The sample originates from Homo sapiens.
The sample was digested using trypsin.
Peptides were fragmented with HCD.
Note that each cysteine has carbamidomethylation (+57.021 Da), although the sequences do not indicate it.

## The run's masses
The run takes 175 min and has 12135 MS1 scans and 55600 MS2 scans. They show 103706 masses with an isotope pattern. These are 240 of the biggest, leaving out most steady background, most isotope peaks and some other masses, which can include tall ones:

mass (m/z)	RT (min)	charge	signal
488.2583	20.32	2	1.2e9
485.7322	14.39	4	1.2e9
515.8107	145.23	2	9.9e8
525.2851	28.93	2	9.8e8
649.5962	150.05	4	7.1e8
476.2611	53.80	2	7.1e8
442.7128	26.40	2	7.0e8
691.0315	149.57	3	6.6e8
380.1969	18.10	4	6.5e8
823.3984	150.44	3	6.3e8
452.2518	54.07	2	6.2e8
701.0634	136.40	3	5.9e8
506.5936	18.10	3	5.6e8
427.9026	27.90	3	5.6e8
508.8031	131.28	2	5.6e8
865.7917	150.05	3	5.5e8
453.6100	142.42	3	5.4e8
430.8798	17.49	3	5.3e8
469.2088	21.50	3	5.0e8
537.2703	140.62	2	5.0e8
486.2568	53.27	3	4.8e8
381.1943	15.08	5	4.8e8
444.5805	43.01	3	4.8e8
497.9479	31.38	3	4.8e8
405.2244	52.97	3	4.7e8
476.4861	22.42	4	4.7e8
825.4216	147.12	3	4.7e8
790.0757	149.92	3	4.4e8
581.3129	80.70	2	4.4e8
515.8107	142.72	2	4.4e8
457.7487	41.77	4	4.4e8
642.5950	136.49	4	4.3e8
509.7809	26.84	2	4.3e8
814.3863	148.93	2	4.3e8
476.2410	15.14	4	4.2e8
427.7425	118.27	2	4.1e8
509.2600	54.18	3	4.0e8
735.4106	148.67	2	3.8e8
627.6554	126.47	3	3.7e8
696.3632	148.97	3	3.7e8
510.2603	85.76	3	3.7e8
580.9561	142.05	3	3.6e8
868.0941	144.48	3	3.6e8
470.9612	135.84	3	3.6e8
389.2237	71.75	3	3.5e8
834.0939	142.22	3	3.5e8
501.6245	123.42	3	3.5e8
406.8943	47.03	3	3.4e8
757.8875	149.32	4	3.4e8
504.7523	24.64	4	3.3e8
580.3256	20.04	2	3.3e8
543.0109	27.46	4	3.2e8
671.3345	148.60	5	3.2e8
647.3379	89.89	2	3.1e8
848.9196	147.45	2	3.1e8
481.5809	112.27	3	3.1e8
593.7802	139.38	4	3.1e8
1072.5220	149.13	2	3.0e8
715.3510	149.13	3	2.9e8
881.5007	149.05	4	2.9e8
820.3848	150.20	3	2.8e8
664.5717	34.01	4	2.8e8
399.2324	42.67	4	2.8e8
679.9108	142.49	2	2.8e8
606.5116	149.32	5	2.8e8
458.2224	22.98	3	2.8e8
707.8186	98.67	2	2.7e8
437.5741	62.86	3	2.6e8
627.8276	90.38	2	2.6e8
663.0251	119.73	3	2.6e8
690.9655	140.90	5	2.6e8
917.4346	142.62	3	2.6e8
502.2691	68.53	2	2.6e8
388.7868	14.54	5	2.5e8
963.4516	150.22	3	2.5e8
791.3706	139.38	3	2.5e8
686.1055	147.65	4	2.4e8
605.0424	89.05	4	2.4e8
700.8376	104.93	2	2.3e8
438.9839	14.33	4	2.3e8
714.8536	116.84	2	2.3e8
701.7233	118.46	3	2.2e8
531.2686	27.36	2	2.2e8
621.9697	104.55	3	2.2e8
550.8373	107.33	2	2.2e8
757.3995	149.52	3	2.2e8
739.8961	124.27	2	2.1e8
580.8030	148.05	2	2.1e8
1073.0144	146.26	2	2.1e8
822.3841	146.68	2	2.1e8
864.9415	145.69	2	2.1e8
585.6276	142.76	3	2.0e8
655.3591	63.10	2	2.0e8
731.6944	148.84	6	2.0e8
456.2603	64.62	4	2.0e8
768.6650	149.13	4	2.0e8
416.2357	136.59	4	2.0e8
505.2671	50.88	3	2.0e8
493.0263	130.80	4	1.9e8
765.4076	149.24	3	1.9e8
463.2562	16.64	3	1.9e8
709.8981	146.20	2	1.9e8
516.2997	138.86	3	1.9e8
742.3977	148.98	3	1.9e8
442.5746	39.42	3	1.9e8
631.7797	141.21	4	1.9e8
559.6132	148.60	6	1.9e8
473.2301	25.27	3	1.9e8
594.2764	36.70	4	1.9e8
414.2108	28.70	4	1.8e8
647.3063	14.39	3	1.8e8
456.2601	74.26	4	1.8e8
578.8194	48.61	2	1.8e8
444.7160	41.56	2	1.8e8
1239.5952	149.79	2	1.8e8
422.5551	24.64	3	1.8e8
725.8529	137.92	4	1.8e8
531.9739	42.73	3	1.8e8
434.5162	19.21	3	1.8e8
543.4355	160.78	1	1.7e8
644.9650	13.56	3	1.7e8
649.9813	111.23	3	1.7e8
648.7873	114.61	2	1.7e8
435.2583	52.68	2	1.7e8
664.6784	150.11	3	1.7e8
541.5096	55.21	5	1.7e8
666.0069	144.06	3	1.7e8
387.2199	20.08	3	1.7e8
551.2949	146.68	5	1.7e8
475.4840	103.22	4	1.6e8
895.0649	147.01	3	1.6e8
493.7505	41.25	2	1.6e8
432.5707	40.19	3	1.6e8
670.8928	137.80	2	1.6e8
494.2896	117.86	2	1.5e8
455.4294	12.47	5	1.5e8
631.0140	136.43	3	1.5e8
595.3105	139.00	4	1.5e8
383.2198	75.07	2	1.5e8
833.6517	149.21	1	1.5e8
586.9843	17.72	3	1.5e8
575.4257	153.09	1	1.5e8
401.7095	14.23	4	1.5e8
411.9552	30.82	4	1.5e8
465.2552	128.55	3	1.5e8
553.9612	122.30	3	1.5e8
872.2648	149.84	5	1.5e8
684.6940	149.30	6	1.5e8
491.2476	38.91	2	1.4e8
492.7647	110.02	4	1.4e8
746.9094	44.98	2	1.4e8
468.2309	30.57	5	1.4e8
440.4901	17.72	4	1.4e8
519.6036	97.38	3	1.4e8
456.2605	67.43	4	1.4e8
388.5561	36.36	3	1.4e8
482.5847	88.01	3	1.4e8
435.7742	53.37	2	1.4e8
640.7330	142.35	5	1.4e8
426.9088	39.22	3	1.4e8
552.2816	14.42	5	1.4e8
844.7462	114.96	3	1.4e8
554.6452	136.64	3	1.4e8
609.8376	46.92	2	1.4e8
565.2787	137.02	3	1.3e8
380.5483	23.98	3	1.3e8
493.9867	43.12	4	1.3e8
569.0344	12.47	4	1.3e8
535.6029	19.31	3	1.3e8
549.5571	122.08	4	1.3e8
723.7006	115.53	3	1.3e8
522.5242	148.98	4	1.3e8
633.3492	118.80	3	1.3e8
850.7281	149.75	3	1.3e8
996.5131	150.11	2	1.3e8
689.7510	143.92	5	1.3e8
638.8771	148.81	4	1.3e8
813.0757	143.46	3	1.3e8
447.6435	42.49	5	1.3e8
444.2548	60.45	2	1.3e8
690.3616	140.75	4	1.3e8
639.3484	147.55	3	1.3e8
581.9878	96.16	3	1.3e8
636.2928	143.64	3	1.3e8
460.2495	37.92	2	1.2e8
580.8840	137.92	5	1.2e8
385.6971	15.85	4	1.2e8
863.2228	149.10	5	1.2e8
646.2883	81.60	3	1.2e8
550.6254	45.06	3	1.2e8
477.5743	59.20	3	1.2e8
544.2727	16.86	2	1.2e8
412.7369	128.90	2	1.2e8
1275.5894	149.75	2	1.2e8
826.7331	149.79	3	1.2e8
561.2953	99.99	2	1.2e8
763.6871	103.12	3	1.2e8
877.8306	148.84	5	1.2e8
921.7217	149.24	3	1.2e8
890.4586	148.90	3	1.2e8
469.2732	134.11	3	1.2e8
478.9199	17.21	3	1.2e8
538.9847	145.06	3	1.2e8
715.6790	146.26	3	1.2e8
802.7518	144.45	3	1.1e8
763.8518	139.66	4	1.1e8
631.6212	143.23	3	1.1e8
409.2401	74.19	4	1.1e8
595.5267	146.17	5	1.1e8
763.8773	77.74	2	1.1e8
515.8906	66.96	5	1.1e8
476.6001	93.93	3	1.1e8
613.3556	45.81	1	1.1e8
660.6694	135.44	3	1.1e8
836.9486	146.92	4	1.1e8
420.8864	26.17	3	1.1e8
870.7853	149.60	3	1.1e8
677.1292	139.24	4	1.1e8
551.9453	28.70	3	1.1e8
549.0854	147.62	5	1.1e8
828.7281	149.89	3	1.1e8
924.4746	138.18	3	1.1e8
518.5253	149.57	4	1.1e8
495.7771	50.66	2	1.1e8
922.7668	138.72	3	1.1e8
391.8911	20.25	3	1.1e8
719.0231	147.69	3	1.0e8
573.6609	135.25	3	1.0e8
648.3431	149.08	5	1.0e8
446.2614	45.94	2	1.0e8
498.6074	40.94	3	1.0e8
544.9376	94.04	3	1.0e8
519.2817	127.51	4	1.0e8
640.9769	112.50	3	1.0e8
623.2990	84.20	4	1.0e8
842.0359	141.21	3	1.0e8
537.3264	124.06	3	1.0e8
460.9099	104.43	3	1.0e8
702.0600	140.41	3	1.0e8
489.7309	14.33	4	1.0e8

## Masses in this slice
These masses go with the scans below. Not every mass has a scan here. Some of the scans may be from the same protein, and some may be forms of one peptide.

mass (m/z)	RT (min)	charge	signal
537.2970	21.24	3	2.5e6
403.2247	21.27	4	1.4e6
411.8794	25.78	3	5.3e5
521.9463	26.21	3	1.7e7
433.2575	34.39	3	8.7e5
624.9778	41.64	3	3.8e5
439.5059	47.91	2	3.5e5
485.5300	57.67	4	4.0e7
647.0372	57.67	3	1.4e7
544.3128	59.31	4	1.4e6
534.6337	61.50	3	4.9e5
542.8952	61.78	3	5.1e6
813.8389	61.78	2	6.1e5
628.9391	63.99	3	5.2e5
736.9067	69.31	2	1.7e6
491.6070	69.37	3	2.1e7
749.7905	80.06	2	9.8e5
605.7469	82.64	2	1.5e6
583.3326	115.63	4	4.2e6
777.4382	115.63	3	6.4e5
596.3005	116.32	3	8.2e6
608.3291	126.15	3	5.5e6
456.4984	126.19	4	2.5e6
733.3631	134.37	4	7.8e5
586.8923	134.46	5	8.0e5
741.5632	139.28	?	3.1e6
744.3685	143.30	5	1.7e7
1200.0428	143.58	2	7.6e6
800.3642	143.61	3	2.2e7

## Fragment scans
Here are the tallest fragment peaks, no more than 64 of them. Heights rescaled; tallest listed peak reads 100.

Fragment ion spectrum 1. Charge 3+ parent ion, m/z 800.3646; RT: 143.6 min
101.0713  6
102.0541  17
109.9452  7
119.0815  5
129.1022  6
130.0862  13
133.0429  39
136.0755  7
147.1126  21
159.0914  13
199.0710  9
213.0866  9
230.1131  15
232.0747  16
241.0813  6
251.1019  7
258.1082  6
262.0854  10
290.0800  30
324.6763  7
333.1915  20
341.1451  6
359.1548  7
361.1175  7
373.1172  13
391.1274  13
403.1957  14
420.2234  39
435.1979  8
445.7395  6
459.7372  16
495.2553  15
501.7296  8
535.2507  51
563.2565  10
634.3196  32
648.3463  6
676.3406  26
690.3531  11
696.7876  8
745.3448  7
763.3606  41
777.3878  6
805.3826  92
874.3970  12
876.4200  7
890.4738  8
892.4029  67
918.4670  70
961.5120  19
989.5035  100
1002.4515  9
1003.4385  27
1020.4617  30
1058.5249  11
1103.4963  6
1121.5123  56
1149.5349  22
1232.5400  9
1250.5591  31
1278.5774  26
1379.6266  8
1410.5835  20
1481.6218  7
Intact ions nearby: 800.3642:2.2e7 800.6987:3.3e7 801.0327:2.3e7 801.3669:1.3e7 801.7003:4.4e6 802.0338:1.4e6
What each peak is: 147.1126 = y1 +K, 333.1915 = y2 +W, 420.2234 = y3 +S, 535.2507 = y4 +D, 634.3196 = y5 +V, 763.3606 = y6 +E, 892.4029 = y7 +E, 1020.4617 = y8 +Q, 1121.5123 = y9 +T, 1250.5591 = y10 +E, 1410.5835 = y11 +C, 1481.6218 = y12 +A, 435.1979 = b3 +DYR, 563.2565 = b4 +Q, 676.3406 = b5 +L, 805.3826 = b6 +E, 403.1957 = b6 2+, 918.4670 = b7 +L, 459.7372 = b7 2+, 989.5035 = b8 +A, 495.2553 = b8 2+, 1149.5349 = b9 +C, 1278.5774 = b10 +E, 1379.6266 = b11 +T, 129.1022 = y1-H2O, 130.0862 = y1-NH3, 745.3448 = y6-H2O, 874.3970 = y7-H2O, 1002.4515 = y8-H2O, 1003.4385 = y8-NH3, 501.7296 = y8-H2O 2+, 1103.4963 = y9-H2O, 1232.5400 = y10-H2O, 696.7876 = y11-H2O 2+, 251.1019 = a2, 648.3463 = a5, 777.3878 = a6, 890.4738 = a7, 961.5120 = a8, 230.1131 = internal-TQ, 232.0747 = internal-AC, 258.1082 = internal-QE, 262.0854 = internal-CE-CO, 290.0800 = internal-CE, 341.1451 = internal-ETQ-H2O, 359.1548 = internal-ETQ, 361.1175 = internal-ACE, 373.1172 = internal-CET-H2O, 391.1274 = internal-CET, 101.0713 = imm(Q), 102.0541 = imm(E), 133.0429 = imm(C(cam)), 136.0755 = imm(Y), 159.0914 = imm(W)
Likeliest peptide: DYRQLELACETQEEVDSWK, firm, 99%
Protein: Dynamin-1 (DNM1, Q05193)

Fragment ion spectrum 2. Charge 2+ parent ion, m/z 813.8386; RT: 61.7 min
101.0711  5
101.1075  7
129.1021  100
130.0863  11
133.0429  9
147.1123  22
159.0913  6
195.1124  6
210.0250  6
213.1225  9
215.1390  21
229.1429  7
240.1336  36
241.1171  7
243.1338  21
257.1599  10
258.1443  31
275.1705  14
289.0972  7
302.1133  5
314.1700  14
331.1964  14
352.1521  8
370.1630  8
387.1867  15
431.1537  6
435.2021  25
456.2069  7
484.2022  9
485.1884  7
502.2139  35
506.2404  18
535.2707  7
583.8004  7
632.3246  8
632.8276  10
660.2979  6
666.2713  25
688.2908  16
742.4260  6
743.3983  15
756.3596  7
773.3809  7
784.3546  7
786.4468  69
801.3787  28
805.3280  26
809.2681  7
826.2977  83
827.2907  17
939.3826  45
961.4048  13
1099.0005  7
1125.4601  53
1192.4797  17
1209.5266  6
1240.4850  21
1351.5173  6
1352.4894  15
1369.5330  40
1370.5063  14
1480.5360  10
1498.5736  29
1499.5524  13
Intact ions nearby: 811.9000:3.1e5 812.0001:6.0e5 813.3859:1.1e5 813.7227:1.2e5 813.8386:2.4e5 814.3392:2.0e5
What each peak is: 147.1123 = y1 +K, 275.1705 = y2 +Q, 435.2021 = y3 +C, 506.2404 = y4 +A, 666.2713 = y5 +C, 826.2977 = y6 +C, 939.3826 = y7 +I, 1125.4601 = y8 +W, 1240.4850 = y9 +D, 1369.5330 = y10 +E, 1498.5736 = y11 +E, 258.1443 = b2 +KE, 387.1867 = b3 +E, 502.2139 = b4 +D, 688.2908 = b5 +W, 801.3787 = b6 +I, 961.4048 = b7 +C, 1192.4797 = b9 +CA, 1352.4894 = b10 +C, 129.1021 = y1-H2O, 130.0863 = y1-NH3, 257.1599 = y2-H2O, 809.2681 = y6-NH3, 1351.5173 = y10-H2O, 240.1336 = b2-H2O, 241.1171 = b2-NH3, 370.1630 = b3-NH3, 484.2022 = b4-H2O, 485.1884 = b4-NH3, 784.3546 = b6-NH3, 101.1075 = a1, 660.2979 = a5, 773.3809 = a6, 805.3280 = precursor-NH3 2+, 289.0972 = internal-CQ, 302.1133 = internal-DW, 431.1537 = internal-EDW, 101.0711 = imm(Q), 133.0429 = imm(C(cam)), 159.0913 = imm(W)
Likeliest peptide: KEEDWICCACQK, firm, 99%
Protein: Myelin-associated oligodendrocyte basic protein (MOBP, Q13875)

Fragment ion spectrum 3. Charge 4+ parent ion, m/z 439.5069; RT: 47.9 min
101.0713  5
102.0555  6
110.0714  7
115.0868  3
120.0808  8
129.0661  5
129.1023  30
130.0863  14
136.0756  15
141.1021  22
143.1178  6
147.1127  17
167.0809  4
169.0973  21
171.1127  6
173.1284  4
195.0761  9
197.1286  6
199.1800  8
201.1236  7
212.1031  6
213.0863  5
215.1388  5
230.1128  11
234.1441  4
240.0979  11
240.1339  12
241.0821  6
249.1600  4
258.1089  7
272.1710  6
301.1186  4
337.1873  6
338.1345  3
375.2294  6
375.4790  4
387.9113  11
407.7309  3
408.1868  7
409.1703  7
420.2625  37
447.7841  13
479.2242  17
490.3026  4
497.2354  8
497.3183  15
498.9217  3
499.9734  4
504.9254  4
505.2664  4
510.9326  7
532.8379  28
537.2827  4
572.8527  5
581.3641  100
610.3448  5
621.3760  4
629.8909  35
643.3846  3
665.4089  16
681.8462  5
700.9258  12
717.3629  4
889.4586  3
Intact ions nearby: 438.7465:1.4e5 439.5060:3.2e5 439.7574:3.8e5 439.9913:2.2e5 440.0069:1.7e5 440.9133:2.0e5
What each peak is: 272.1710 = y2 +PR, 447.7841 = y8 2+, 497.3183 = y9 2+ +V, 532.8379 = y10 2+ +A, 581.3641 = y11 2+ +P, 387.9113 = y11 3+, 629.8909 = y12 2+ +P, 420.2625 = y12 3+, 665.4089 = y13 2+ +A, 700.9258 = y14 2+ +A, 499.9734 = y15 3+ +P, 375.2294 = y15 4+, 258.1089 = b2 +QQ(+0.98), 497.2354 = b5 +PAA, 572.8527 = y11-NH3 2+, 621.3760 = y12-NH3 2+, 240.0979 = b2-H2O, 241.0821 = b2-NH3, 338.1345 = b3-NH3, 408.1868 = b4-H2O, 409.1703 = b4-NH3, 479.2242 = b5-H2O, 101.0713 = a1, 230.1128 = a2, 141.1021 = internal-PA-CO, 143.1178 = internal-AV-CO, 169.0973 = internal-PA, 171.1127 = internal-AV, 240.1339 = internal-PAA, 337.1873 = internal-PAAP, 375.4790 = y15 4+ isotope
Likeliest peptide: QQ(+0.98)PAAPPAVVRAPAKPR, good, 95%
Protein: Myelin-associated oligodendrocyte basic protein (MOBP, Q13875)

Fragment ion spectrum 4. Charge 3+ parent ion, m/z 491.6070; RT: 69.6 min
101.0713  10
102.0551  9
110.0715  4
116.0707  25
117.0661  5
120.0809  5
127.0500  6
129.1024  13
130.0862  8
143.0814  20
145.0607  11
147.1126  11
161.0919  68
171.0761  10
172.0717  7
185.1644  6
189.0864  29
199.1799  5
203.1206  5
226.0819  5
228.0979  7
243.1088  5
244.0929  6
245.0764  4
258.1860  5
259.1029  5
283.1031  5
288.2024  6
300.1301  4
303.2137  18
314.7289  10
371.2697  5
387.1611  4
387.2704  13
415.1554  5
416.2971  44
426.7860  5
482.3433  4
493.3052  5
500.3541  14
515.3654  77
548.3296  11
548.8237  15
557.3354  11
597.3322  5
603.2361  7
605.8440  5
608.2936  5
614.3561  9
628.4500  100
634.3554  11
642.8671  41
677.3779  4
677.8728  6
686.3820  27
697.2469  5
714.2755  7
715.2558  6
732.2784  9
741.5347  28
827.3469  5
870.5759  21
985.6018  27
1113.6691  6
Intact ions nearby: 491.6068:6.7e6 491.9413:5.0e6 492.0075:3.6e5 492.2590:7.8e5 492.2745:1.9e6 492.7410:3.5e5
What each peak is: 147.1126 = y1 +K, 303.2137 = y2 +R, 416.2971 = y3 +I, 515.3654 = y4 +V, 258.1860 = y4 2+, 628.4500 = y5 +L, 314.7289 = y5 2+, 741.5347 = y6 +I, 371.2697 = y6 2+, 870.5759 = y7 +E, 985.6018 = y8 +D, 493.3052 = y8 2+, 1113.6691 = y9 +Q, 557.3354 = y9 2+, 614.3561 = y10 2+ +N, 642.8671 = y11 2+ +G, 686.3820 = y12 2+ +S, 189.0864 = b2 +TS, 603.2361 = b6, 732.2784 = b7 +E, 129.1024 = y1-H2O, 130.0862 = y1-NH3, 426.7860 = y7-H2O 2+, 548.3296 = y9-H2O 2+, 548.8237 = y9-NH3 2+, 605.8440 = y10-NH3 2+, 634.3554 = y11-NH3 2+, 677.3779 = y12-H2O 2+, 677.8728 = y12-NH3 2+, 171.0761 = b2-H2O, 228.0979 = b3-H2O, 715.2558 = b7-NH3, 827.3469 = b8-H2O, 161.0919 = a2, 117.0661 = internal-SG-CO, 127.0500 = internal-SG-H2O, 145.0607 = internal-SG, 172.0717 = internal-GN, 243.1088 = internal-NQ, 244.0929 = internal-QD, 245.0764 = internal-DE, 259.1029 = internal-SGN, 300.1301 = internal-GNQ, 387.1611 = internal-SGNQ, 415.1554 = internal-GNQD, 482.3433 = internal-LVIR, 101.0713 = imm(Q), 102.0551 = imm(E)
Likeliest peptide: TSGNQDEILVIRK, firm, 99%
Protein: Dynamin-1 (DNM1, Q05193)

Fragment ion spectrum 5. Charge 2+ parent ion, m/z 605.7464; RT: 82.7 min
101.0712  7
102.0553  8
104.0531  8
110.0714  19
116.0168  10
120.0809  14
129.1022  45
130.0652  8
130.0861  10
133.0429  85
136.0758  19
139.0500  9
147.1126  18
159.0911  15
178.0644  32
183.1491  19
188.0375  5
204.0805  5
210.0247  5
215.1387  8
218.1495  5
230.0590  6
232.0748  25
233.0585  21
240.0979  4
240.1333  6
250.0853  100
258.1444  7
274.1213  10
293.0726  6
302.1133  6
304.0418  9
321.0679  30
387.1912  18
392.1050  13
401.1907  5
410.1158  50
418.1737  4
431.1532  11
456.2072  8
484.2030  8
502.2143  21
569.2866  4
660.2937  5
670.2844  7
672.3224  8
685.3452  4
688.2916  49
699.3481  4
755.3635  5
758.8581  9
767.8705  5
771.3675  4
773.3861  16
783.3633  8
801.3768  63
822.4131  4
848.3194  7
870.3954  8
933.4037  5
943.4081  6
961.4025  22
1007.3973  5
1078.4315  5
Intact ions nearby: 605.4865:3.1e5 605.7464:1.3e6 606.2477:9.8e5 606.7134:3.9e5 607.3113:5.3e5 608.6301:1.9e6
Relative to scan 2, the neutral mass is about 416.18 Da lighter. Recurring here: that scan's b2, b3, b4, b5, b6 and b7. Shifted by that mass: scan 2's y5 to 250.0853 (y2 here), y6 to 410.1158 (y3 here).
What each peak is: 250.0853 = y2 +CA, 410.1158 = y3 +C, 258.1444 = b2 +KE, 387.1912 = b3 +E, 502.2143 = b4 +D, 688.2916 = b5 +W, 801.3768 = b6 +I, 401.1907 = b6 2+, 961.4025 = b7 +C, 232.0748 = y2-H2O, 392.1050 = y3-H2O, 240.1333 = b2-H2O, 484.2030 = b4-H2O, 670.2844 = b5-H2O, 783.3633 = b6-H2O, 660.2937 = a5, 773.3861 = a6, 431.1532 = internal-EDW, 102.0553 = imm(E), 133.0429 = imm(C(cam)), 159.0911 = imm(W)
Likeliest peptide: KEEDWICCA, firm, 99%
Protein: Myelin-associated oligodendrocyte basic protein (MOBP, Q13875)

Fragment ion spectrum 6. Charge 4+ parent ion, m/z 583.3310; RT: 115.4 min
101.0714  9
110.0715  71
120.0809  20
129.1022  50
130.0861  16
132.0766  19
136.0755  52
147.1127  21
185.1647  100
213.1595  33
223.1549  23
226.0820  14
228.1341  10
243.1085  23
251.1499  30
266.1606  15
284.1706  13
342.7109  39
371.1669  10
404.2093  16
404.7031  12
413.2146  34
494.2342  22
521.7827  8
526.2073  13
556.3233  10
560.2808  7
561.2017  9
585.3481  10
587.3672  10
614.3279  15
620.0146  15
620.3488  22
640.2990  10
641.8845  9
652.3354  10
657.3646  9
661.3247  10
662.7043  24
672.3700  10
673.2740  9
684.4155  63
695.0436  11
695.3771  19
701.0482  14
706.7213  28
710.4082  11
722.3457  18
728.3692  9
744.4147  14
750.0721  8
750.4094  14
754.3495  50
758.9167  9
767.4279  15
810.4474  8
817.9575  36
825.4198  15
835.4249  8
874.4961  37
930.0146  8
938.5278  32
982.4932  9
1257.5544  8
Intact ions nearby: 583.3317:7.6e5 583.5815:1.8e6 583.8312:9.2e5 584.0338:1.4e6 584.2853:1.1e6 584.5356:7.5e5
What each peak is: 147.1127 = y1 +K, 587.3672 = y5, 684.4155 = y6 +P, 342.7109 = y6 2+, 585.3481 = y10 2+, 641.8845 = y11 2+ +I, 710.4082 = y12 2+ +H, 767.4279 = y13 2+ +N, 817.9575 = y14 2+ +T, 874.4961 = y15 2+ +L, 938.5278 = y16 2+ +Q, 706.7213 = y18 3+ +NQ, 744.4147 = y19 3+ +L, 213.1595 = b2 +VL, 129.1022 = y1-H2O, 130.0861 = y1-NH3, 758.9167 = y13-NH3 2+, 930.0146 = y16-NH3 2+, 185.1647 = a2, 228.1341 = internal-LN, 243.1085 = internal-NQ, 371.1669 = internal-NQQ, 101.0714 = imm(Q), 110.0715 = imm(H)
Likeliest peptide: VLNQQLTNHIRDTLPGLRNK, firm, 99%
Protein: Dynamin-1 (DNM1, Q05193)
Likely interfering peptide: HLNEIDLFHCIDPNDSKHK (4+, m/z 583.78): 251.1499 = b2, 284.1706 = y2, 494.2342 = b4, 614.3279 = y5, 722.3457 = b6, 728.3692 = y6, 825.4198 = y7, 835.4249 = b7, 982.4932 = b8

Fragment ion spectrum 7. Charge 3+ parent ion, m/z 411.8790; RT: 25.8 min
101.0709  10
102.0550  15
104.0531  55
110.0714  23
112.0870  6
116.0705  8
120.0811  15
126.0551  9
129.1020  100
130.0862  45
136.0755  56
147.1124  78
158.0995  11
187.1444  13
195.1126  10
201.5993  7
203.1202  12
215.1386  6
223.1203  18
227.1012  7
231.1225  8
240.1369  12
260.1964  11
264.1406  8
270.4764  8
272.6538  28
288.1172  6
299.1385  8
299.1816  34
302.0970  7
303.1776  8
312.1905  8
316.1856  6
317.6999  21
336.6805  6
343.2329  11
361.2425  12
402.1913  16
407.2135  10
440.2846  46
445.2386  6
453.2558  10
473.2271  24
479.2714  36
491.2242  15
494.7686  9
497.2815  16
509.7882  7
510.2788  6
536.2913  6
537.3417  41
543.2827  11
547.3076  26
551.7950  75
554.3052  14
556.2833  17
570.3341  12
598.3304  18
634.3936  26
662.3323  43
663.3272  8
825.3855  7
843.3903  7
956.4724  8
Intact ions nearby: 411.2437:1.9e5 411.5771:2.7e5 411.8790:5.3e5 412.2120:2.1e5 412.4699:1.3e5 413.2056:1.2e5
What each peak is: 147.1124 = y1 +K, 260.1964 = y2 +L, 361.2425 = y3 +T, 547.3076 = y5 +GE, 662.3323 = y6 +N(+0.98), 494.7686 = y9 2+ +RAV, 551.7950 = y10 2+ +N, 402.1913 = b3 +MNR, 201.5993 = b3 2+, 473.2271 = b4 +A, 129.1020 = y1-H2O, 130.0862 = y1-NH3, 343.2329 = y3-H2O, 543.2827 = y10-NH3 2+, 288.1172 = internal-GET, 302.0970 = internal-N(+0.98)GE, 102.0550 = imm(E), 104.0531 = imm(M), 112.0870 = imm(R-NH3)
Likeliest peptide: MNRAVN(+0.98)GETLK, firm, 99%
Protein: Centrosomal protein of 170 kDa (CEP170, Q5SW79)

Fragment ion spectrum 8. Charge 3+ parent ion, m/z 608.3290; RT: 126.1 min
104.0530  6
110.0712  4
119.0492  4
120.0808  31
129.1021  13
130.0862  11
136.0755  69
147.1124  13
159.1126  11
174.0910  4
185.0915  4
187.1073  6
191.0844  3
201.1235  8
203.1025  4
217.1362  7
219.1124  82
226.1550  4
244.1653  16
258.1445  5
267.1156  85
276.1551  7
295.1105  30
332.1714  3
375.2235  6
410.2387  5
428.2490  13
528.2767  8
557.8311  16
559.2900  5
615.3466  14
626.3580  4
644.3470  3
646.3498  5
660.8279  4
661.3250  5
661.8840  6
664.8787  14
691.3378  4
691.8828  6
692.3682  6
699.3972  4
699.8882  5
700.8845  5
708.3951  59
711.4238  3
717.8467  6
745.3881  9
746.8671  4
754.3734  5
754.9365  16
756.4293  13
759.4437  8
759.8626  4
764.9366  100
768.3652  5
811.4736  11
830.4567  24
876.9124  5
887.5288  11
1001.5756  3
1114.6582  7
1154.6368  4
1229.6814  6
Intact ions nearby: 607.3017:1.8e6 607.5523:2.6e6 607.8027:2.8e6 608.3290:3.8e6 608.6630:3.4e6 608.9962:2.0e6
What each peak is: 147.1124 = y1 +K, 276.1551 = y2 +E, 375.2235 = y3 +V, 646.3498 = y5 +RD, 887.5288 = y7 +KL, 1114.6582 = y9 +NL, 557.8311 = y9 2+, 1229.6814 = y10 +D, 615.3466 = y10 2+, 664.8787 = y11 2+ +V, 708.3951 = y12 2+ +S, 764.9366 = y13 2+ +L, 830.4567 = y14 2+ +M, 295.1105 = b2 +YM, 129.1021 = y1-H2O, 130.0862 = y1-NH3, 258.1445 = y2-H2O, 699.8882 = y12-NH3 2+, 756.4293 = y13-NH3 2+, 267.1156 = a2, 159.1126 = internal-SV-CO, 187.1073 = internal-SV, 201.1235 = internal-LS, 104.0530 = imm(M), 136.0755 = imm(Y)
Likeliest peptide: YMLSVDNLKLRDVEK, firm, 99%
Protein: Dynamin-1 (DNM1, Q05193)

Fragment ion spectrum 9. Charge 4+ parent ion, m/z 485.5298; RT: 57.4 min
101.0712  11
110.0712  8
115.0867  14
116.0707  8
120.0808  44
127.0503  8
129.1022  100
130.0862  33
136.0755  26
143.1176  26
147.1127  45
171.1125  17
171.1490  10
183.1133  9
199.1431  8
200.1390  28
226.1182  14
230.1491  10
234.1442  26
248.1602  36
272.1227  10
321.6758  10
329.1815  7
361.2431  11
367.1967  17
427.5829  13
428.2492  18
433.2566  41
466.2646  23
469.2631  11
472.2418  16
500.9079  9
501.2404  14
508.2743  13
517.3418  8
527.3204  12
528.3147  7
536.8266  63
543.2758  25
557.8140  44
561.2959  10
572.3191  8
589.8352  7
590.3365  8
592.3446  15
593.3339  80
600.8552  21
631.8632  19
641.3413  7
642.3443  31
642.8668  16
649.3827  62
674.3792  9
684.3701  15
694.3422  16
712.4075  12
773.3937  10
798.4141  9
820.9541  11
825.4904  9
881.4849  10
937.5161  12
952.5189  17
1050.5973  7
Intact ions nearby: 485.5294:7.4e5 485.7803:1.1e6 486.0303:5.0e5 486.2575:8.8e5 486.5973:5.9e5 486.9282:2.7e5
What each peak is: 147.1127 = y1 +K, 248.1602 = y2 +T, 361.2431 = y3 +I, 536.8266 = y10 2+, 600.8552 = y11 2+ +Q, 649.3827 = y12 2+ +P, 433.2566 = y12 3+, 820.9541 = y15 2+ +EVD, 590.3365 = y16 3+ +K, 171.1125 = b2 +VA, 428.2492 = b4 +KE, 527.3204 = b5 +V, 642.3443 = b6 +D, 321.6758 = b6 2+, 129.1022 = y1-H2O, 130.0862 = y1-NH3, 230.1491 = y2-H2O, 116.0707 = y2-NH3 2+, 528.3147 = y10-NH3 2+, 592.3446 = y11-NH3 2+, 143.1176 = a2, 329.1815 = internal-AKE, 472.2418 = internal-KEVD, 101.0712 = imm(Q)
Likeliest peptide: VAKEVDPQGQRTIGVITK, firm, 99%
Protein: Dynamin-1 (DNM1, Q05193)

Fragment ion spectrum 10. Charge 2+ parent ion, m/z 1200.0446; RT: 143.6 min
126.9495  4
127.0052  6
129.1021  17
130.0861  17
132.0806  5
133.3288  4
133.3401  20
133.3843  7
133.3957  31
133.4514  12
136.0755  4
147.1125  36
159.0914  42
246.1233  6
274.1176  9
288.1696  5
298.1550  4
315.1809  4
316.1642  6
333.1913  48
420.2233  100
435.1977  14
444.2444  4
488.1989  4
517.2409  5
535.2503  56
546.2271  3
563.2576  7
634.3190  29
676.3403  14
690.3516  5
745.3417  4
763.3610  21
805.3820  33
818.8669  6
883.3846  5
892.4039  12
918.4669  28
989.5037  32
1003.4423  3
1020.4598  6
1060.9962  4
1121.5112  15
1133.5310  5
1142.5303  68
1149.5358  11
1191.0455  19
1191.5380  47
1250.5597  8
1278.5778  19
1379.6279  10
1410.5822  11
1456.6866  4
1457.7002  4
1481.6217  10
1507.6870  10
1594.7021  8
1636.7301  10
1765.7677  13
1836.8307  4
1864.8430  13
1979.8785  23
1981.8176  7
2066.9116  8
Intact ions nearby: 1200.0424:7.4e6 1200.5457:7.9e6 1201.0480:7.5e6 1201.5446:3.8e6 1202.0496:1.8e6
Same neutral mass as scan 1, at another charge and at about the same time. Shared peaks include that scan's y5, y6, y7, y8, y9, y10, y11 and y12.
What each peak is: 147.1125 = y1 +K, 333.1913 = y2 +W, 420.2233 = y3 +S, 535.2503 = y4 +D, 634.3190 = y5 +V, 763.3610 = y6 +E, 892.4039 = y7 +E, 1020.4598 = y8 +Q, 1121.5112 = y9 +T, 1250.5597 = y10 +E, 1410.5822 = y11 +C, 1481.6217 = y12 +A, 1594.7021 = y13 +L, 1836.8307 = y15 +LE, 1060.9962 = y17 2+ +RQ, 1142.5303 = y18 2+ +Y, 435.1977 = b3 +DYR, 563.2576 = b4 +Q, 676.3403 = b5 +L, 805.3820 = b6 +E, 918.4669 = b7 +L, 989.5037 = b8 +A, 1149.5358 = b9 +C, 1278.5778 = b10 +E, 1379.6279 = b11 +T, 1507.6870 = b12 +Q, 1636.7301 = b13 +E, 818.8669 = b13 2+, 1765.7677 = b14 +E, 883.3846 = b14 2+, 1864.8430 = b15 +V, 1979.8785 = b16 +D, 2066.9116 = b17 +S, 129.1021 = y1-H2O, 130.0861 = y1-NH3, 315.1809 = y2-H2O, 316.1642 = y2-NH3, 517.2409 = y4-H2O, 1003.4423 = y8-NH3, 1133.5310 = y18-H2O 2+, 546.2271 = b4-NH3, 1191.0455 = precursor-H2O 2+, 1191.5380 = precursor-NH3 2+, 246.1233 = internal-SW-CO, 274.1176 = internal-SW, 488.1989 = internal-ETQE, 136.0755 = imm(Y), 159.0914 = imm(W)
Likeliest peptide: DYRQLELACETQEEVDSWK, firm, 99%
Protein: Dynamin-1 (DNM1, Q05193)

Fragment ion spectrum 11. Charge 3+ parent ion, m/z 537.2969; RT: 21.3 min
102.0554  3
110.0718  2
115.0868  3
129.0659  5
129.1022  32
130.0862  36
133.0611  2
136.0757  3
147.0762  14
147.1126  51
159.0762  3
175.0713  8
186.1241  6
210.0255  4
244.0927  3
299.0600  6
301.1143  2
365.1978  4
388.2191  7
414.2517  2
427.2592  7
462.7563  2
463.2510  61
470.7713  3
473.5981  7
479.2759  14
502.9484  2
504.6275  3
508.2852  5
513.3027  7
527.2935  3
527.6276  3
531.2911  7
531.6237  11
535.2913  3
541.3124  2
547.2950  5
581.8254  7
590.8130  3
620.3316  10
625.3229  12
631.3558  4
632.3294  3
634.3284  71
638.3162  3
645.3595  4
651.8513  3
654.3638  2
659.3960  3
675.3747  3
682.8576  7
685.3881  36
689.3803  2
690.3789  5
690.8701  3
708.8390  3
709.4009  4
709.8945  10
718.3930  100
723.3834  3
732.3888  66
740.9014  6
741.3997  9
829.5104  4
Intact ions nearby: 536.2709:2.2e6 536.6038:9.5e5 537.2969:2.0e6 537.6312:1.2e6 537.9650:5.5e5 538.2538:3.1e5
What each peak is: 147.1126 = y1 +K, 535.2913 = y12 2+, 479.2759 = y15 3+ +PLR, 508.2852 = y16 3+ +S, 175.0713 = b2 +SS, 541.3124 = b5 +PLR, 590.8130 = b13 2+, 634.3284 = b14 2+ +S, 682.8576 = b15 2+ +P, 732.3888 = b16 2+ +V, 129.1022 = y1-H2O, 130.0862 = y1-NH3, 709.4009 = y15-H2O 2+, 709.8945 = y15-NH3 2+, 625.3229 = b14-H2O 2+, 723.3834 = b16-H2O 2+, 147.0762 = a2, 531.2911 = precursor-H2O 3+, 531.6237 = precursor-NH3 3+, 129.0659 = internal-GA, 159.0762 = internal-AS
Likeliest peptide: SSPLRGPGASRGGSPVK, good, 90%
Protein: Myelin-associated oligodendrocyte basic protein (MOBP, Q13875)

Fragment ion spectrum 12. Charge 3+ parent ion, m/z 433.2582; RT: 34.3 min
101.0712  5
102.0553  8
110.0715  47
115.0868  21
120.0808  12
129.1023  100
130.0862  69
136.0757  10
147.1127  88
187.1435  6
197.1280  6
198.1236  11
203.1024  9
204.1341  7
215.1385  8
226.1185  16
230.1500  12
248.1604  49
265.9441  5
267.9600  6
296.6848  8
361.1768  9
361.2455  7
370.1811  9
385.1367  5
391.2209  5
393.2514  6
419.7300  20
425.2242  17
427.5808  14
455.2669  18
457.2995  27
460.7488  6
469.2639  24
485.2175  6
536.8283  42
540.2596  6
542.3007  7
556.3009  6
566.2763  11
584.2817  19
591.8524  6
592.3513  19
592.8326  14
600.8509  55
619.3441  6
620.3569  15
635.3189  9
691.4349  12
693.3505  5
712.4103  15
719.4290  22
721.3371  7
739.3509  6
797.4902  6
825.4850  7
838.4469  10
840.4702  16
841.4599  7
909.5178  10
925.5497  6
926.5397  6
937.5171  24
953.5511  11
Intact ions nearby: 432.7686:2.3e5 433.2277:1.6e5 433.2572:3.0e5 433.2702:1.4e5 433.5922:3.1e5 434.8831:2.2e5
Relative to scan 9, the neutral mass is about 641.34 Da lighter. The peaks in common include scan 9's y1, y2, y3, y10 2+ and y11 2+.
What each peak is: 147.1127 = y1 +K, 248.1604 = y2 +T, 361.2455 = y3 +I, 536.8283 = y10 2+, 600.8509 = y11 2+ +Q, 226.1185 = b2 +PQ, 391.2209 = b7 2+, 838.4469 = b8 +G, 419.7300 = b8 2+, 937.5171 = b9 +V, 469.2639 = b9 2+, 129.1023 = y1-H2O, 130.0862 = y1-NH3, 230.1500 = y2-H2O, 591.8524 = y11-H2O 2+, 592.3513 = y11-NH3 2+, 460.7488 = b9-NH3 2+, 198.1236 = a2, 427.5808 = precursor-NH3 3+, 187.1435 = internal-TI-CO, 197.1280 = internal-TI-H2O, 215.1385 = internal-TI, 101.0712 = imm(Q)
Likeliest peptide: PQGQRTIGVITK, firm, 99%
Protein: Dynamin-1 (DNM1, Q05193)

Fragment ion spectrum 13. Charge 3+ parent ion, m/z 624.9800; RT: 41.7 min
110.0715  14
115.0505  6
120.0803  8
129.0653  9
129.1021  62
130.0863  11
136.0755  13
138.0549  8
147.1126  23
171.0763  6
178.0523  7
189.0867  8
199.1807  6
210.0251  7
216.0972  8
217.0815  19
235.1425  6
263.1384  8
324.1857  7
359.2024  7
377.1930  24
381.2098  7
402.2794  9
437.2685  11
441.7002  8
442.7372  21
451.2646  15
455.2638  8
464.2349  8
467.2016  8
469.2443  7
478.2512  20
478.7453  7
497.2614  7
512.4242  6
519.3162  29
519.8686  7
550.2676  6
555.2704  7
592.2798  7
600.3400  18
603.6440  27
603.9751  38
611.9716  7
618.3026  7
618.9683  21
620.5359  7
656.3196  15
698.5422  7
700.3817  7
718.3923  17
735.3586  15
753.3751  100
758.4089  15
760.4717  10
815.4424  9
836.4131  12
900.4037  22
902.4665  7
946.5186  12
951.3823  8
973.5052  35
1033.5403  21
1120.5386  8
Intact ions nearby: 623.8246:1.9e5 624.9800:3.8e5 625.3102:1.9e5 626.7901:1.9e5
What each peak is: 147.1126 = y1 +K, 381.2098 = y3 +SF, 555.2704 = y5 +SS, 656.3196 = y6 +T, 753.3751 = y7 +P, 377.1930 = y7 2+, 900.4037 = y8 +M(+15.99), 359.2024 = b3 +TTR, 600.3400 = b5 +LQ, 758.4089 = b7 +SA, 815.4424 = b8 +G, 902.4665 = b9 +S, 973.5052 = b10 +A, 1120.5386 = b11 +M(+15.99), 129.1021 = y1-H2O, 130.0863 = y1-NH3, 735.3586 = y7-H2O, 836.4131 = y8-CH4SO, 441.7002 = y8-H2O 2+, 455.2638 = b4-NH3, 442.7372 = b9-H2O 2+, 478.2512 = b10-H2O 2+, 478.7453 = b10-NH3 2+, 603.6440 = precursor-CH4SO 3+, 618.9683 = precursor-H2O 3+, 129.0653 = internal-AG, 171.0763 = internal-TS-H2O, 189.0867 = internal-TS, 216.0972 = internal-QS, 120.0803 = imm(F), 603.9751 = precursor-CH4SO 3+ isotope
Likeliest peptide: TTRLQSAGSAM(+15.99)PTSSSFK, good, 90%
Protein: Centrosomal protein of 170 kDa (CEP170, Q5SW79)

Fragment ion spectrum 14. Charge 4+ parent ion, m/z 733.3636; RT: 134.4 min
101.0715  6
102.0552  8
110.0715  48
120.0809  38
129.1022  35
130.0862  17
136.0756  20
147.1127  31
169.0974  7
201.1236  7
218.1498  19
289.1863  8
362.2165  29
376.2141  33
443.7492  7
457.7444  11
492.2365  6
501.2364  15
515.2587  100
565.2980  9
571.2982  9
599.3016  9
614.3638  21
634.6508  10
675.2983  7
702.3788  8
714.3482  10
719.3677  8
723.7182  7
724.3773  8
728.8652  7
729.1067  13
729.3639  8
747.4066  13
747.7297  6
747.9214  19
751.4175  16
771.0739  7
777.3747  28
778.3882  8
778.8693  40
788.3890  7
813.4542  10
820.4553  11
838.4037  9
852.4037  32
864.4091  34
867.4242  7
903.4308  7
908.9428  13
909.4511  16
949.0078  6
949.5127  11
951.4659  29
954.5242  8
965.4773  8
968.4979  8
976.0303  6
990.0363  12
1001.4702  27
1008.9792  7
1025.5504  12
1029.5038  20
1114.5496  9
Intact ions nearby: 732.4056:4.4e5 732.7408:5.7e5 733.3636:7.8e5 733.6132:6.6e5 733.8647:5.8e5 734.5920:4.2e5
What each peak is: 147.1127 = y1 +K, 218.1498 = y2 +A, 289.1863 = y3 +A, 565.2980 = y5 +FE, 777.3747 = y7 +PD, 864.4091 = y8 +S, 1001.4702 = y9 +H, 501.2364 = y9 2+, 1114.5496 = y10 +I, 867.4242 = y15 2+, 951.4659 = y17 2+ +PA, 634.6508 = y17 3+, 1008.9792 = y18 2+ +D, 614.3638 = b6, 751.4175 = b7 +H, 376.2141 = b7 2+, 457.7444 = b8 2+ +Y, 1029.5038 = b9 +D, 515.2587 = b9 2+, 599.3016 = b11 2+ +PA, 714.3482 = b13 2+ +TE, 778.8693 = b14 2+ +E, 852.4037 = b15 2+ +F, 908.9428 = b16 2+ +I, 965.4773 = b17 2+ +I, 838.4037 = b22 3+, 129.1022 = y1-H2O, 130.0862 = y1-NH3, 201.1236 = y2-NH3, 492.2365 = y9-H2O 2+, 728.8652 = precursor-H2O 4+, 729.1067 = precursor-NH3 4+, 169.0974 = internal-PA, 675.2983 = internal-PATEEF, 102.0552 = imm(E), 110.0715 = imm(H), 120.0809 = imm(F), 136.0756 = imm(Y), 729.3639 = precursor-NH3 4+ isotope, 909.4511 = b16 2+ isotope
Likeliest peptide: AIRTTAHYDPATEEFIIHSPDFEAAK, firm, 99%
Protein: Peroxisomal acyl-coenzyme A oxidase 3 (ACOX3, O15254)

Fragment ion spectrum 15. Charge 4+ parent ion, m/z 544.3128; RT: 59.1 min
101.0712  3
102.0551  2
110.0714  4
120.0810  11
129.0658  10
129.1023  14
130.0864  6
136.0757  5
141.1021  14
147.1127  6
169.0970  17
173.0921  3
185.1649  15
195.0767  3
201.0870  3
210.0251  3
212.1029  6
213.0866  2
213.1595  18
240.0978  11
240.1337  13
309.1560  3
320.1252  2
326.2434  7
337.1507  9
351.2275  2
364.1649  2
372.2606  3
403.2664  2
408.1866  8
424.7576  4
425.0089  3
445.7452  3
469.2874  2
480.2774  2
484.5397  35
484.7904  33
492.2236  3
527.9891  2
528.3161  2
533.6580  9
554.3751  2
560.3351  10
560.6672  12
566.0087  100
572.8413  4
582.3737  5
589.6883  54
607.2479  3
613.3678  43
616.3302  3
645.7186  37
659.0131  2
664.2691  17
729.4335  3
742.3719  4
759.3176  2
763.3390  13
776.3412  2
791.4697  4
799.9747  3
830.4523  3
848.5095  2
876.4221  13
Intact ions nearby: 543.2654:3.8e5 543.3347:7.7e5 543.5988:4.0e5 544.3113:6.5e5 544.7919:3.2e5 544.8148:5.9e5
What each peak is: 533.6580 = y15 3+, 848.5095 = y16 2+ +P, 566.0087 = y16 3+, 589.6883 = y17 3+ +A, 613.3678 = y18 3+ +A, 645.7186 = y19 3+ +P, 484.5397 = y19 4+, 240.0978 = b2 +(-17.03)-QQ, 337.1507 = b3 +P, 408.1866 = b4 +A, 791.4697 = y15-NH3 2+, 320.1252 = b3-NH3, 212.1029 = a2, 309.1560 = a3, 141.1021 = internal-PA-CO, 169.0970 = internal-PA, 240.1337 = internal-PAA, 469.2874 = internal-KPRS, 101.0712 = imm(Q), 484.7904 = y19 4+ isotope
Likeliest peptide: (-17.03)-QQPAAPPAVVRAPAKPRSPPR, fair, 70%
Protein: Myelin-associated oligodendrocyte basic protein (MOBP, Q13875), if the peptide is right

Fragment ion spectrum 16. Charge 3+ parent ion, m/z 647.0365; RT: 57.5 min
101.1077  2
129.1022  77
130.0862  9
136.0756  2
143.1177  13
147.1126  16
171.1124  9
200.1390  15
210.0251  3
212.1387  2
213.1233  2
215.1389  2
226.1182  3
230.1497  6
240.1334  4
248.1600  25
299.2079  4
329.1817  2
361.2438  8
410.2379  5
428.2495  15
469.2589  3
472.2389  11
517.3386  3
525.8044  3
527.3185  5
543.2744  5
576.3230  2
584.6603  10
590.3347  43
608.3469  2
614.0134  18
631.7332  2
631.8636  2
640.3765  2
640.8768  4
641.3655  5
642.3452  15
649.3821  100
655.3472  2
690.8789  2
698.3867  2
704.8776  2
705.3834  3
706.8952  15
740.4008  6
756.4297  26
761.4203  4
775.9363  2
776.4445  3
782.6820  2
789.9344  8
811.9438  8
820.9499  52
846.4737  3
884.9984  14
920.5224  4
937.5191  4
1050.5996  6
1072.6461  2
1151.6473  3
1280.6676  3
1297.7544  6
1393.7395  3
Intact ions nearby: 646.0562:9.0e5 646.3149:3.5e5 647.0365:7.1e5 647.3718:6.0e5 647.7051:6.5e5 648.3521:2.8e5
Same neutral mass as scan 9, in a different charge state and at about the same time. Recurring here: scan 9's b5, b6, y1, y2, y3, y12 2+, y15 2+ and y16 3+.
What each peak is: 147.1126 = y1 +K, 248.1600 = y2 +T, 361.2438 = y3 +I, 517.3386 = y5 +GV, 1072.6461 = y10, 1297.7544 = y12 +PQ, 649.3821 = y12 2+, 706.8952 = y13 2+ +D, 756.4297 = y14 2+ +V, 820.9499 = y15 2+ +E, 884.9984 = y16 2+ +K, 590.3347 = y16 3+, 920.5224 = y17 2+ +A, 614.0134 = y17 3+, 171.1124 = b2 +VA, 299.2079 = b3 +K, 428.2495 = b4 +E, 527.3185 = b5 +V, 642.3452 = b6 +D, 655.3472 = b12 2+, 740.4008 = b14 2+ +IG, 789.9344 = b15 2+ +V, 846.4737 = b16 2+ +I, 129.1022 = y1-H2O, 130.0862 = y1-NH3, 230.1497 = y2-H2O, 640.3765 = y12-H2O 2+, 698.3867 = y13-NH3 2+, 811.9438 = y15-H2O 2+, 410.2379 = b4-H2O, 143.1177 = a2, 641.3655 = precursor-NH3 3+, 200.1390 = internal-AK, 215.1389 = internal-TI, 226.1182 = internal-PQ, 329.1817 = internal-AKE, 472.2389 = internal-KEVD, 101.1077 = imm(K)
Likeliest peptide: VAKEVDPQGQRTIGVITK, firm, 99%
Protein: Dynamin-1 (DNM1, Q05193)

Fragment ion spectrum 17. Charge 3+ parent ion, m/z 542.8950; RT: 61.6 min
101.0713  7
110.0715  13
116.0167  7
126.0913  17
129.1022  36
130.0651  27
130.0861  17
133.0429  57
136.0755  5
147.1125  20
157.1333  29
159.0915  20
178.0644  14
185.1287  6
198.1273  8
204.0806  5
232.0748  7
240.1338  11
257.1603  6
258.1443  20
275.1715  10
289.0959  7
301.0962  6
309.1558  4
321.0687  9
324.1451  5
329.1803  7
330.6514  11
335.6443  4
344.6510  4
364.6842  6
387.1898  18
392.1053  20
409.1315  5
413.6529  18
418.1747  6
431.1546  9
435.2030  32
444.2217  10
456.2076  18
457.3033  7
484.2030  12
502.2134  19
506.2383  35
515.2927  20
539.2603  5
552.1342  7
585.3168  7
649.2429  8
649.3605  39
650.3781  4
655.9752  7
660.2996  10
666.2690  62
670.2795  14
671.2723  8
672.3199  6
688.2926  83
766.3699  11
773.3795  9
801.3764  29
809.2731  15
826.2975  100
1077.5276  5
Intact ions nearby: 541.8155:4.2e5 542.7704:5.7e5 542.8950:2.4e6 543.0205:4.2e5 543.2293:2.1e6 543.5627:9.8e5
The same neutral mass as scan 2, at another charge and at about the same time. Recurring here: scan 2's b5, b6, y1, y2, y3, y4, y5 and y6.
What each peak is: 147.1125 = y1 +K, 275.1715 = y2 +Q, 435.2030 = y3 +C, 506.2383 = y4 +A, 666.2690 = y5 +C, 826.2975 = y6 +C, 413.6529 = y6 2+, 258.1443 = b2 +KE, 387.1898 = b3 +E, 502.2134 = b4 +D, 688.2926 = b5 +W, 344.6510 = b5 2+, 801.3764 = b6 +I, 129.1022 = y1-H2O, 130.0861 = y1-NH3, 257.1603 = y2-H2O, 418.1747 = y3-NH3, 649.2429 = y5-NH3, 809.2731 = y6-NH3, 240.1338 = b2-H2O, 484.2030 = b4-H2O, 670.2795 = b5-H2O, 671.2723 = b5-NH3, 335.6443 = b5-H2O 2+, 660.2996 = a5, 773.3795 = a6, 204.0806 = internal-CA-CO, 232.0748 = internal-CA, 289.0959 = internal-CQ, 321.0687 = internal-CC, 392.1053 = internal-CCA, 431.1546 = internal-EDW, 552.1342 = internal-CCAC, 101.0713 = imm(Q), 133.0429 = imm(C(cam)), 159.0915 = imm(W)
Likeliest peptide: KEEDWICCACQK, firm, 99%
Protein: Myelin-associated oligodendrocyte basic protein (MOBP, Q13875)

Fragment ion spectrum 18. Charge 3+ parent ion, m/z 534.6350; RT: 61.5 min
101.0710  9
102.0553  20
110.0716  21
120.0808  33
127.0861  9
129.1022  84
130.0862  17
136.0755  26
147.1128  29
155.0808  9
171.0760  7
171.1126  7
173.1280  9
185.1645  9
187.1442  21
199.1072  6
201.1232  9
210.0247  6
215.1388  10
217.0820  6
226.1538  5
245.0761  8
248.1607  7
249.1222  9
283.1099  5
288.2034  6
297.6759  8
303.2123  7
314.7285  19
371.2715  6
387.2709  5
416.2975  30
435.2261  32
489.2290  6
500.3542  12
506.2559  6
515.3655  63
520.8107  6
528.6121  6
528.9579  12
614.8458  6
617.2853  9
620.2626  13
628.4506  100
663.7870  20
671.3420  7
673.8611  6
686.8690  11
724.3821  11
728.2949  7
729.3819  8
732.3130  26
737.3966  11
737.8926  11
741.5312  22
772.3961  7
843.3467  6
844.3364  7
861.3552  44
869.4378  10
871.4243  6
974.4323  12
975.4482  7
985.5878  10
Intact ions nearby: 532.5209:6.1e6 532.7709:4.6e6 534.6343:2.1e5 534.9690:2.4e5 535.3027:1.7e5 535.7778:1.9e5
Against scan 4, this peptide measures about 129.08 Da heavier. The peaks in common include scan 4's y2, y3, y4, y5, y5 2+, y6, y6 2+ and y8. Moved by the same mass: that scan's b6 to 732.3130 (b7 here), b7 to 861.3552 (b8 here).
What each peak is: 147.1128 = y1 +K, 303.2123 = y2 +R, 416.2975 = y3 +I, 515.3655 = y4 +V, 628.4506 = y5 +L, 314.7285 = y5 2+, 741.5312 = y6 +I, 371.2715 = y6 2+, 985.5878 = y8 +DE, 614.8458 = y10 2+ +N(+0.98)Q, 686.8690 = y12 2+ +SG, 737.3966 = y13 2+ +T, 489.2290 = b5, 617.2853 = b6 +Q, 732.3130 = b7 +D, 861.3552 = b8 +E, 974.4323 = b9 +I, 129.1022 = y1-H2O, 130.0862 = y1-NH3, 843.3467 = b8-H2O, 844.3364 = b8-NH3, 528.9579 = precursor-NH3 3+, 217.0820 = internal-DE-CO, 245.0761 = internal-DE, 101.0710 = imm(Q), 102.0553 = imm(E), 737.8926 = y13 2+ isotope
Likeliest peptide: KTSGN(+0.98)QDEILVIRK, good, 95%
Protein: Dynamin-1 (DNM1, Q05193)

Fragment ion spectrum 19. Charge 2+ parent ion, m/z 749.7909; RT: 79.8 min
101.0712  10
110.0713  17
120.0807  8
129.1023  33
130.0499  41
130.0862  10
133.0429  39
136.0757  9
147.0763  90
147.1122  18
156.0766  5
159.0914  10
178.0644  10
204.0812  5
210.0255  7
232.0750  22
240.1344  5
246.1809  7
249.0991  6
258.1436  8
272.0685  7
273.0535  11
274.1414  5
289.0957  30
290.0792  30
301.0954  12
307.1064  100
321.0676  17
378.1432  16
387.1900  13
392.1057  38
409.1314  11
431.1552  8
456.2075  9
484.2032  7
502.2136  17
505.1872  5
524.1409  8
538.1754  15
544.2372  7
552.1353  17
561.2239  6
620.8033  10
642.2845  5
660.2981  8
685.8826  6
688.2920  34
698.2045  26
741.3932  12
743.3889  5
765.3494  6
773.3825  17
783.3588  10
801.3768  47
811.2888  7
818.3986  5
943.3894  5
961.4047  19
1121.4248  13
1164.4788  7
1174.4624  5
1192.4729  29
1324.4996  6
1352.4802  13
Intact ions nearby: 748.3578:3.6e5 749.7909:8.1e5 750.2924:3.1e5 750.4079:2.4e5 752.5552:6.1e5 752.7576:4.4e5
Relative to scan 2, the neutral mass is about 128.10 Da lighter. Shared peaks include scan 2's b2, b3, b4, b5, b6, b7 and b9. Moved by the same mass: scan 2's y2 to 147.0763 (y1 here), y3 to 307.1064 (y2 here), y4 to 378.1432 (y3 here), y5 to 538.1754 (y4 here), y6 to 698.2045 (y5 here).
What each peak is: 147.0763 = y1 +Q, 307.1064 = y2 +C, 378.1432 = y3 +A, 538.1754 = y4 +C, 698.2045 = y5 +C, 811.2888 = y6 +I, 258.1436 = b2 +KE, 387.1900 = b3 +E, 502.2136 = b4 +D, 688.2920 = b5 +W, 801.3768 = b6 +I, 961.4047 = b7 +C, 561.2239 = b8 2+ +C, 1192.4729 = b9 +A, 130.0499 = y1-NH3, 289.0957 = y2-H2O, 290.0792 = y2-NH3, 240.1344 = b2-H2O, 484.2032 = b4-H2O, 783.3588 = b6-H2O, 943.3894 = b7-H2O, 1174.4624 = b9-H2O, 660.2981 = a5, 773.3825 = a6, 1164.4788 = a9, 204.0812 = internal-CA-CO, 232.0750 = internal-CA, 321.0676 = internal-CC, 392.1057 = internal-CCA, 431.1552 = internal-EDW, 505.1872 = internal-ICCA, 544.2372 = internal-EDWI, 552.1353 = internal-CCAC, 101.0712 = imm(Q), 133.0429 = imm(C(cam)), 159.0914 = imm(W)
Likeliest peptide: KEEDWICCACQ, firm, 99%
Protein: Myelin-associated oligodendrocyte basic protein (MOBP, Q13875)

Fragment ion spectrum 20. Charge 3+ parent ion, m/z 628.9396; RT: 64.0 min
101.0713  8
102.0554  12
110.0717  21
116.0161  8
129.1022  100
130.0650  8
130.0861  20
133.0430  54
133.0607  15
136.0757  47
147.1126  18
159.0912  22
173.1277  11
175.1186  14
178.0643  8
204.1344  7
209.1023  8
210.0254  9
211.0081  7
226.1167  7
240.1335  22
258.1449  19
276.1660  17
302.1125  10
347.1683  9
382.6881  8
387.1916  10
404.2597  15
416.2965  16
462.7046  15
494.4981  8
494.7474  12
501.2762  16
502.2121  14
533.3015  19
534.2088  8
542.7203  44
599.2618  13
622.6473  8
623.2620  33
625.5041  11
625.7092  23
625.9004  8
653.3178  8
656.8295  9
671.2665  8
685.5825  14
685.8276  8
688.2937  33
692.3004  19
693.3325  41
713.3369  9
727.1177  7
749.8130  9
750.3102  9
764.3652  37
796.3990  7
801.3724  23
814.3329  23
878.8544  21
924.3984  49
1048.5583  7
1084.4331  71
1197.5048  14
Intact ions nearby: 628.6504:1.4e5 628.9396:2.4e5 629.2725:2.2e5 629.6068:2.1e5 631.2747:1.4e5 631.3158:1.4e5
Against scan 17, this peptide measures about 258.13 Da heavier. The peaks in common include that scan's b2, b4, b5 and b6. Shifted by that mass: scan 17's y2 to 533.3015 (y4 here), y3 to 693.3325 (y5 here), y4 to 764.3652 (y6 here), y5 to 924.3984 (y7 here), y6 to 1084.4331 (y8 here).
What each peak is: 175.1186 = y1 +R, 276.1660 = y2 +T, 404.2597 = y3 +K, 533.3015 = y4 +Q(+0.98), 693.3325 = y5 +C, 347.1683 = y5 2+, 764.3652 = y6 +A, 382.6881 = y6 2+, 924.3984 = y7 +C, 462.7046 = y7 2+, 1084.4331 = y8 +C, 542.7203 = y8 2+, 1197.5048 = y9 +I, 599.2618 = y9 2+, 692.3004 = y10 2+ +W, 749.8130 = y11 2+ +D, 814.3329 = y12 2+ +E, 878.8544 = y13 2+ +E, 258.1449 = b2 +KE, 502.2121 = b4 +ED, 688.2937 = b5 +W, 801.3724 = b6 +I, 534.2088 = y8-NH3 2+, 240.1335 = b2-H2O, 671.2665 = b5-NH3, 623.2620 = precursor-NH3 3+, 302.1125 = internal-DW, 102.0554 = imm(E), 133.0430 = imm(C(cam)), 159.0912 = imm(W), 750.3102 = y11 2+ isotope
Likeliest peptide: KEEDWICCACQ(+0.98)KTR, firm, 99%
Protein: Myelin-associated oligodendrocyte basic protein (MOBP, Q13875)

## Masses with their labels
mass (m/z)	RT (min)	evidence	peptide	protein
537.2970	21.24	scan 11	SSPLRGPGASRGGSPVK	MOBP
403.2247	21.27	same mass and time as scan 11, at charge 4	SSPLRGPGASRGGSPVK	MOBP
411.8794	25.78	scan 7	MNRAVN(+0.98)GETLK	CEP170
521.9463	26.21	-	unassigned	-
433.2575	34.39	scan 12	PQGQRTIGVITK	DNM1
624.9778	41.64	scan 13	TTRLQSAGSAM(+15.99)PTSSSFK	CEP170
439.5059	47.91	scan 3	QQ(+0.98)PAAPPAVVRAPAKPR	MOBP
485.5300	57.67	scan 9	VAKEVDPQGQRTIGVITK	DNM1
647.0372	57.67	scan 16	VAKEVDPQGQRTIGVITK	DNM1
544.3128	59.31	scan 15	(-17.03)-QQPAAPPAVVRAPAKPRSPPR (uncertain)	MOBP, if the peptide is right
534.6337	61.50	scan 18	KTSGN(+0.98)QDEILVIRK	DNM1
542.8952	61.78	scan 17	KEEDWICCACQK	MOBP
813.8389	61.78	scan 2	KEEDWICCACQK	MOBP
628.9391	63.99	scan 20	KEEDWICCACQ(+0.98)KTR	MOBP
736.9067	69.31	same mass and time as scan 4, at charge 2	TSGNQDEILVIRK	DNM1
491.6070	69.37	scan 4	TSGNQDEILVIRK	DNM1
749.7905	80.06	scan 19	KEEDWICCACQ	MOBP
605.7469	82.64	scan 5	KEEDWICCA	MOBP
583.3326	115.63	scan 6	VLNQQLTNHIRDTLPGLRNK	DNM1
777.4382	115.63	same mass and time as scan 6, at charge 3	VLNQQLTNHIRDTLPGLRNK	DNM1
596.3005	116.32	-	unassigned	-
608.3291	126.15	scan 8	YMLSVDNLKLRDVEK	DNM1
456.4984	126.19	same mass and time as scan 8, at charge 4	YMLSVDNLKLRDVEK	DNM1
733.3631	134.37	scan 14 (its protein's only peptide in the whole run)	AIRTTAHYDPATEEFIIHSPDFEAAK	ACOX3 (rests on one peptide)
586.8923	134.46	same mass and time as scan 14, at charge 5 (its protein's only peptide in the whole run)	AIRTTAHYDPATEEFIIHSPDFEAAK	ACOX3 (rests on one peptide)
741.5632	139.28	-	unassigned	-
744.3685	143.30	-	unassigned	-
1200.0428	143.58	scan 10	DYRQLELACETQEEVDSWK	DNM1
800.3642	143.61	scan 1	DYRQLELACETQEEVDSWK	DNM1

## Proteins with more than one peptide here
- Scans 1, 4, 6, 8, 9, 10, 12, 16 and 18: 7 peptides of Dynamin-1 (DNM1, Q05193). These scans cover residues 189-206, 280-299, 510-523, 563-577 and 599-617 of its 864 residues.
- Scans 2, 3, 5, 11, 17, 19 and 20: 6 peptides of Myelin-associated oligodendrocyte basic protein (MOBP, Q13875). These scans cover residues 56-69, 82-98 and 162-178 of its 183 residues. Scan 15 may belong here too.
- Scans 7 and 13: 2 peptides of Centrosomal protein of 170 kDa (CEP170, Q5SW79). These scans cover residues 701-711 and 1265-1282 of its 1584 residues.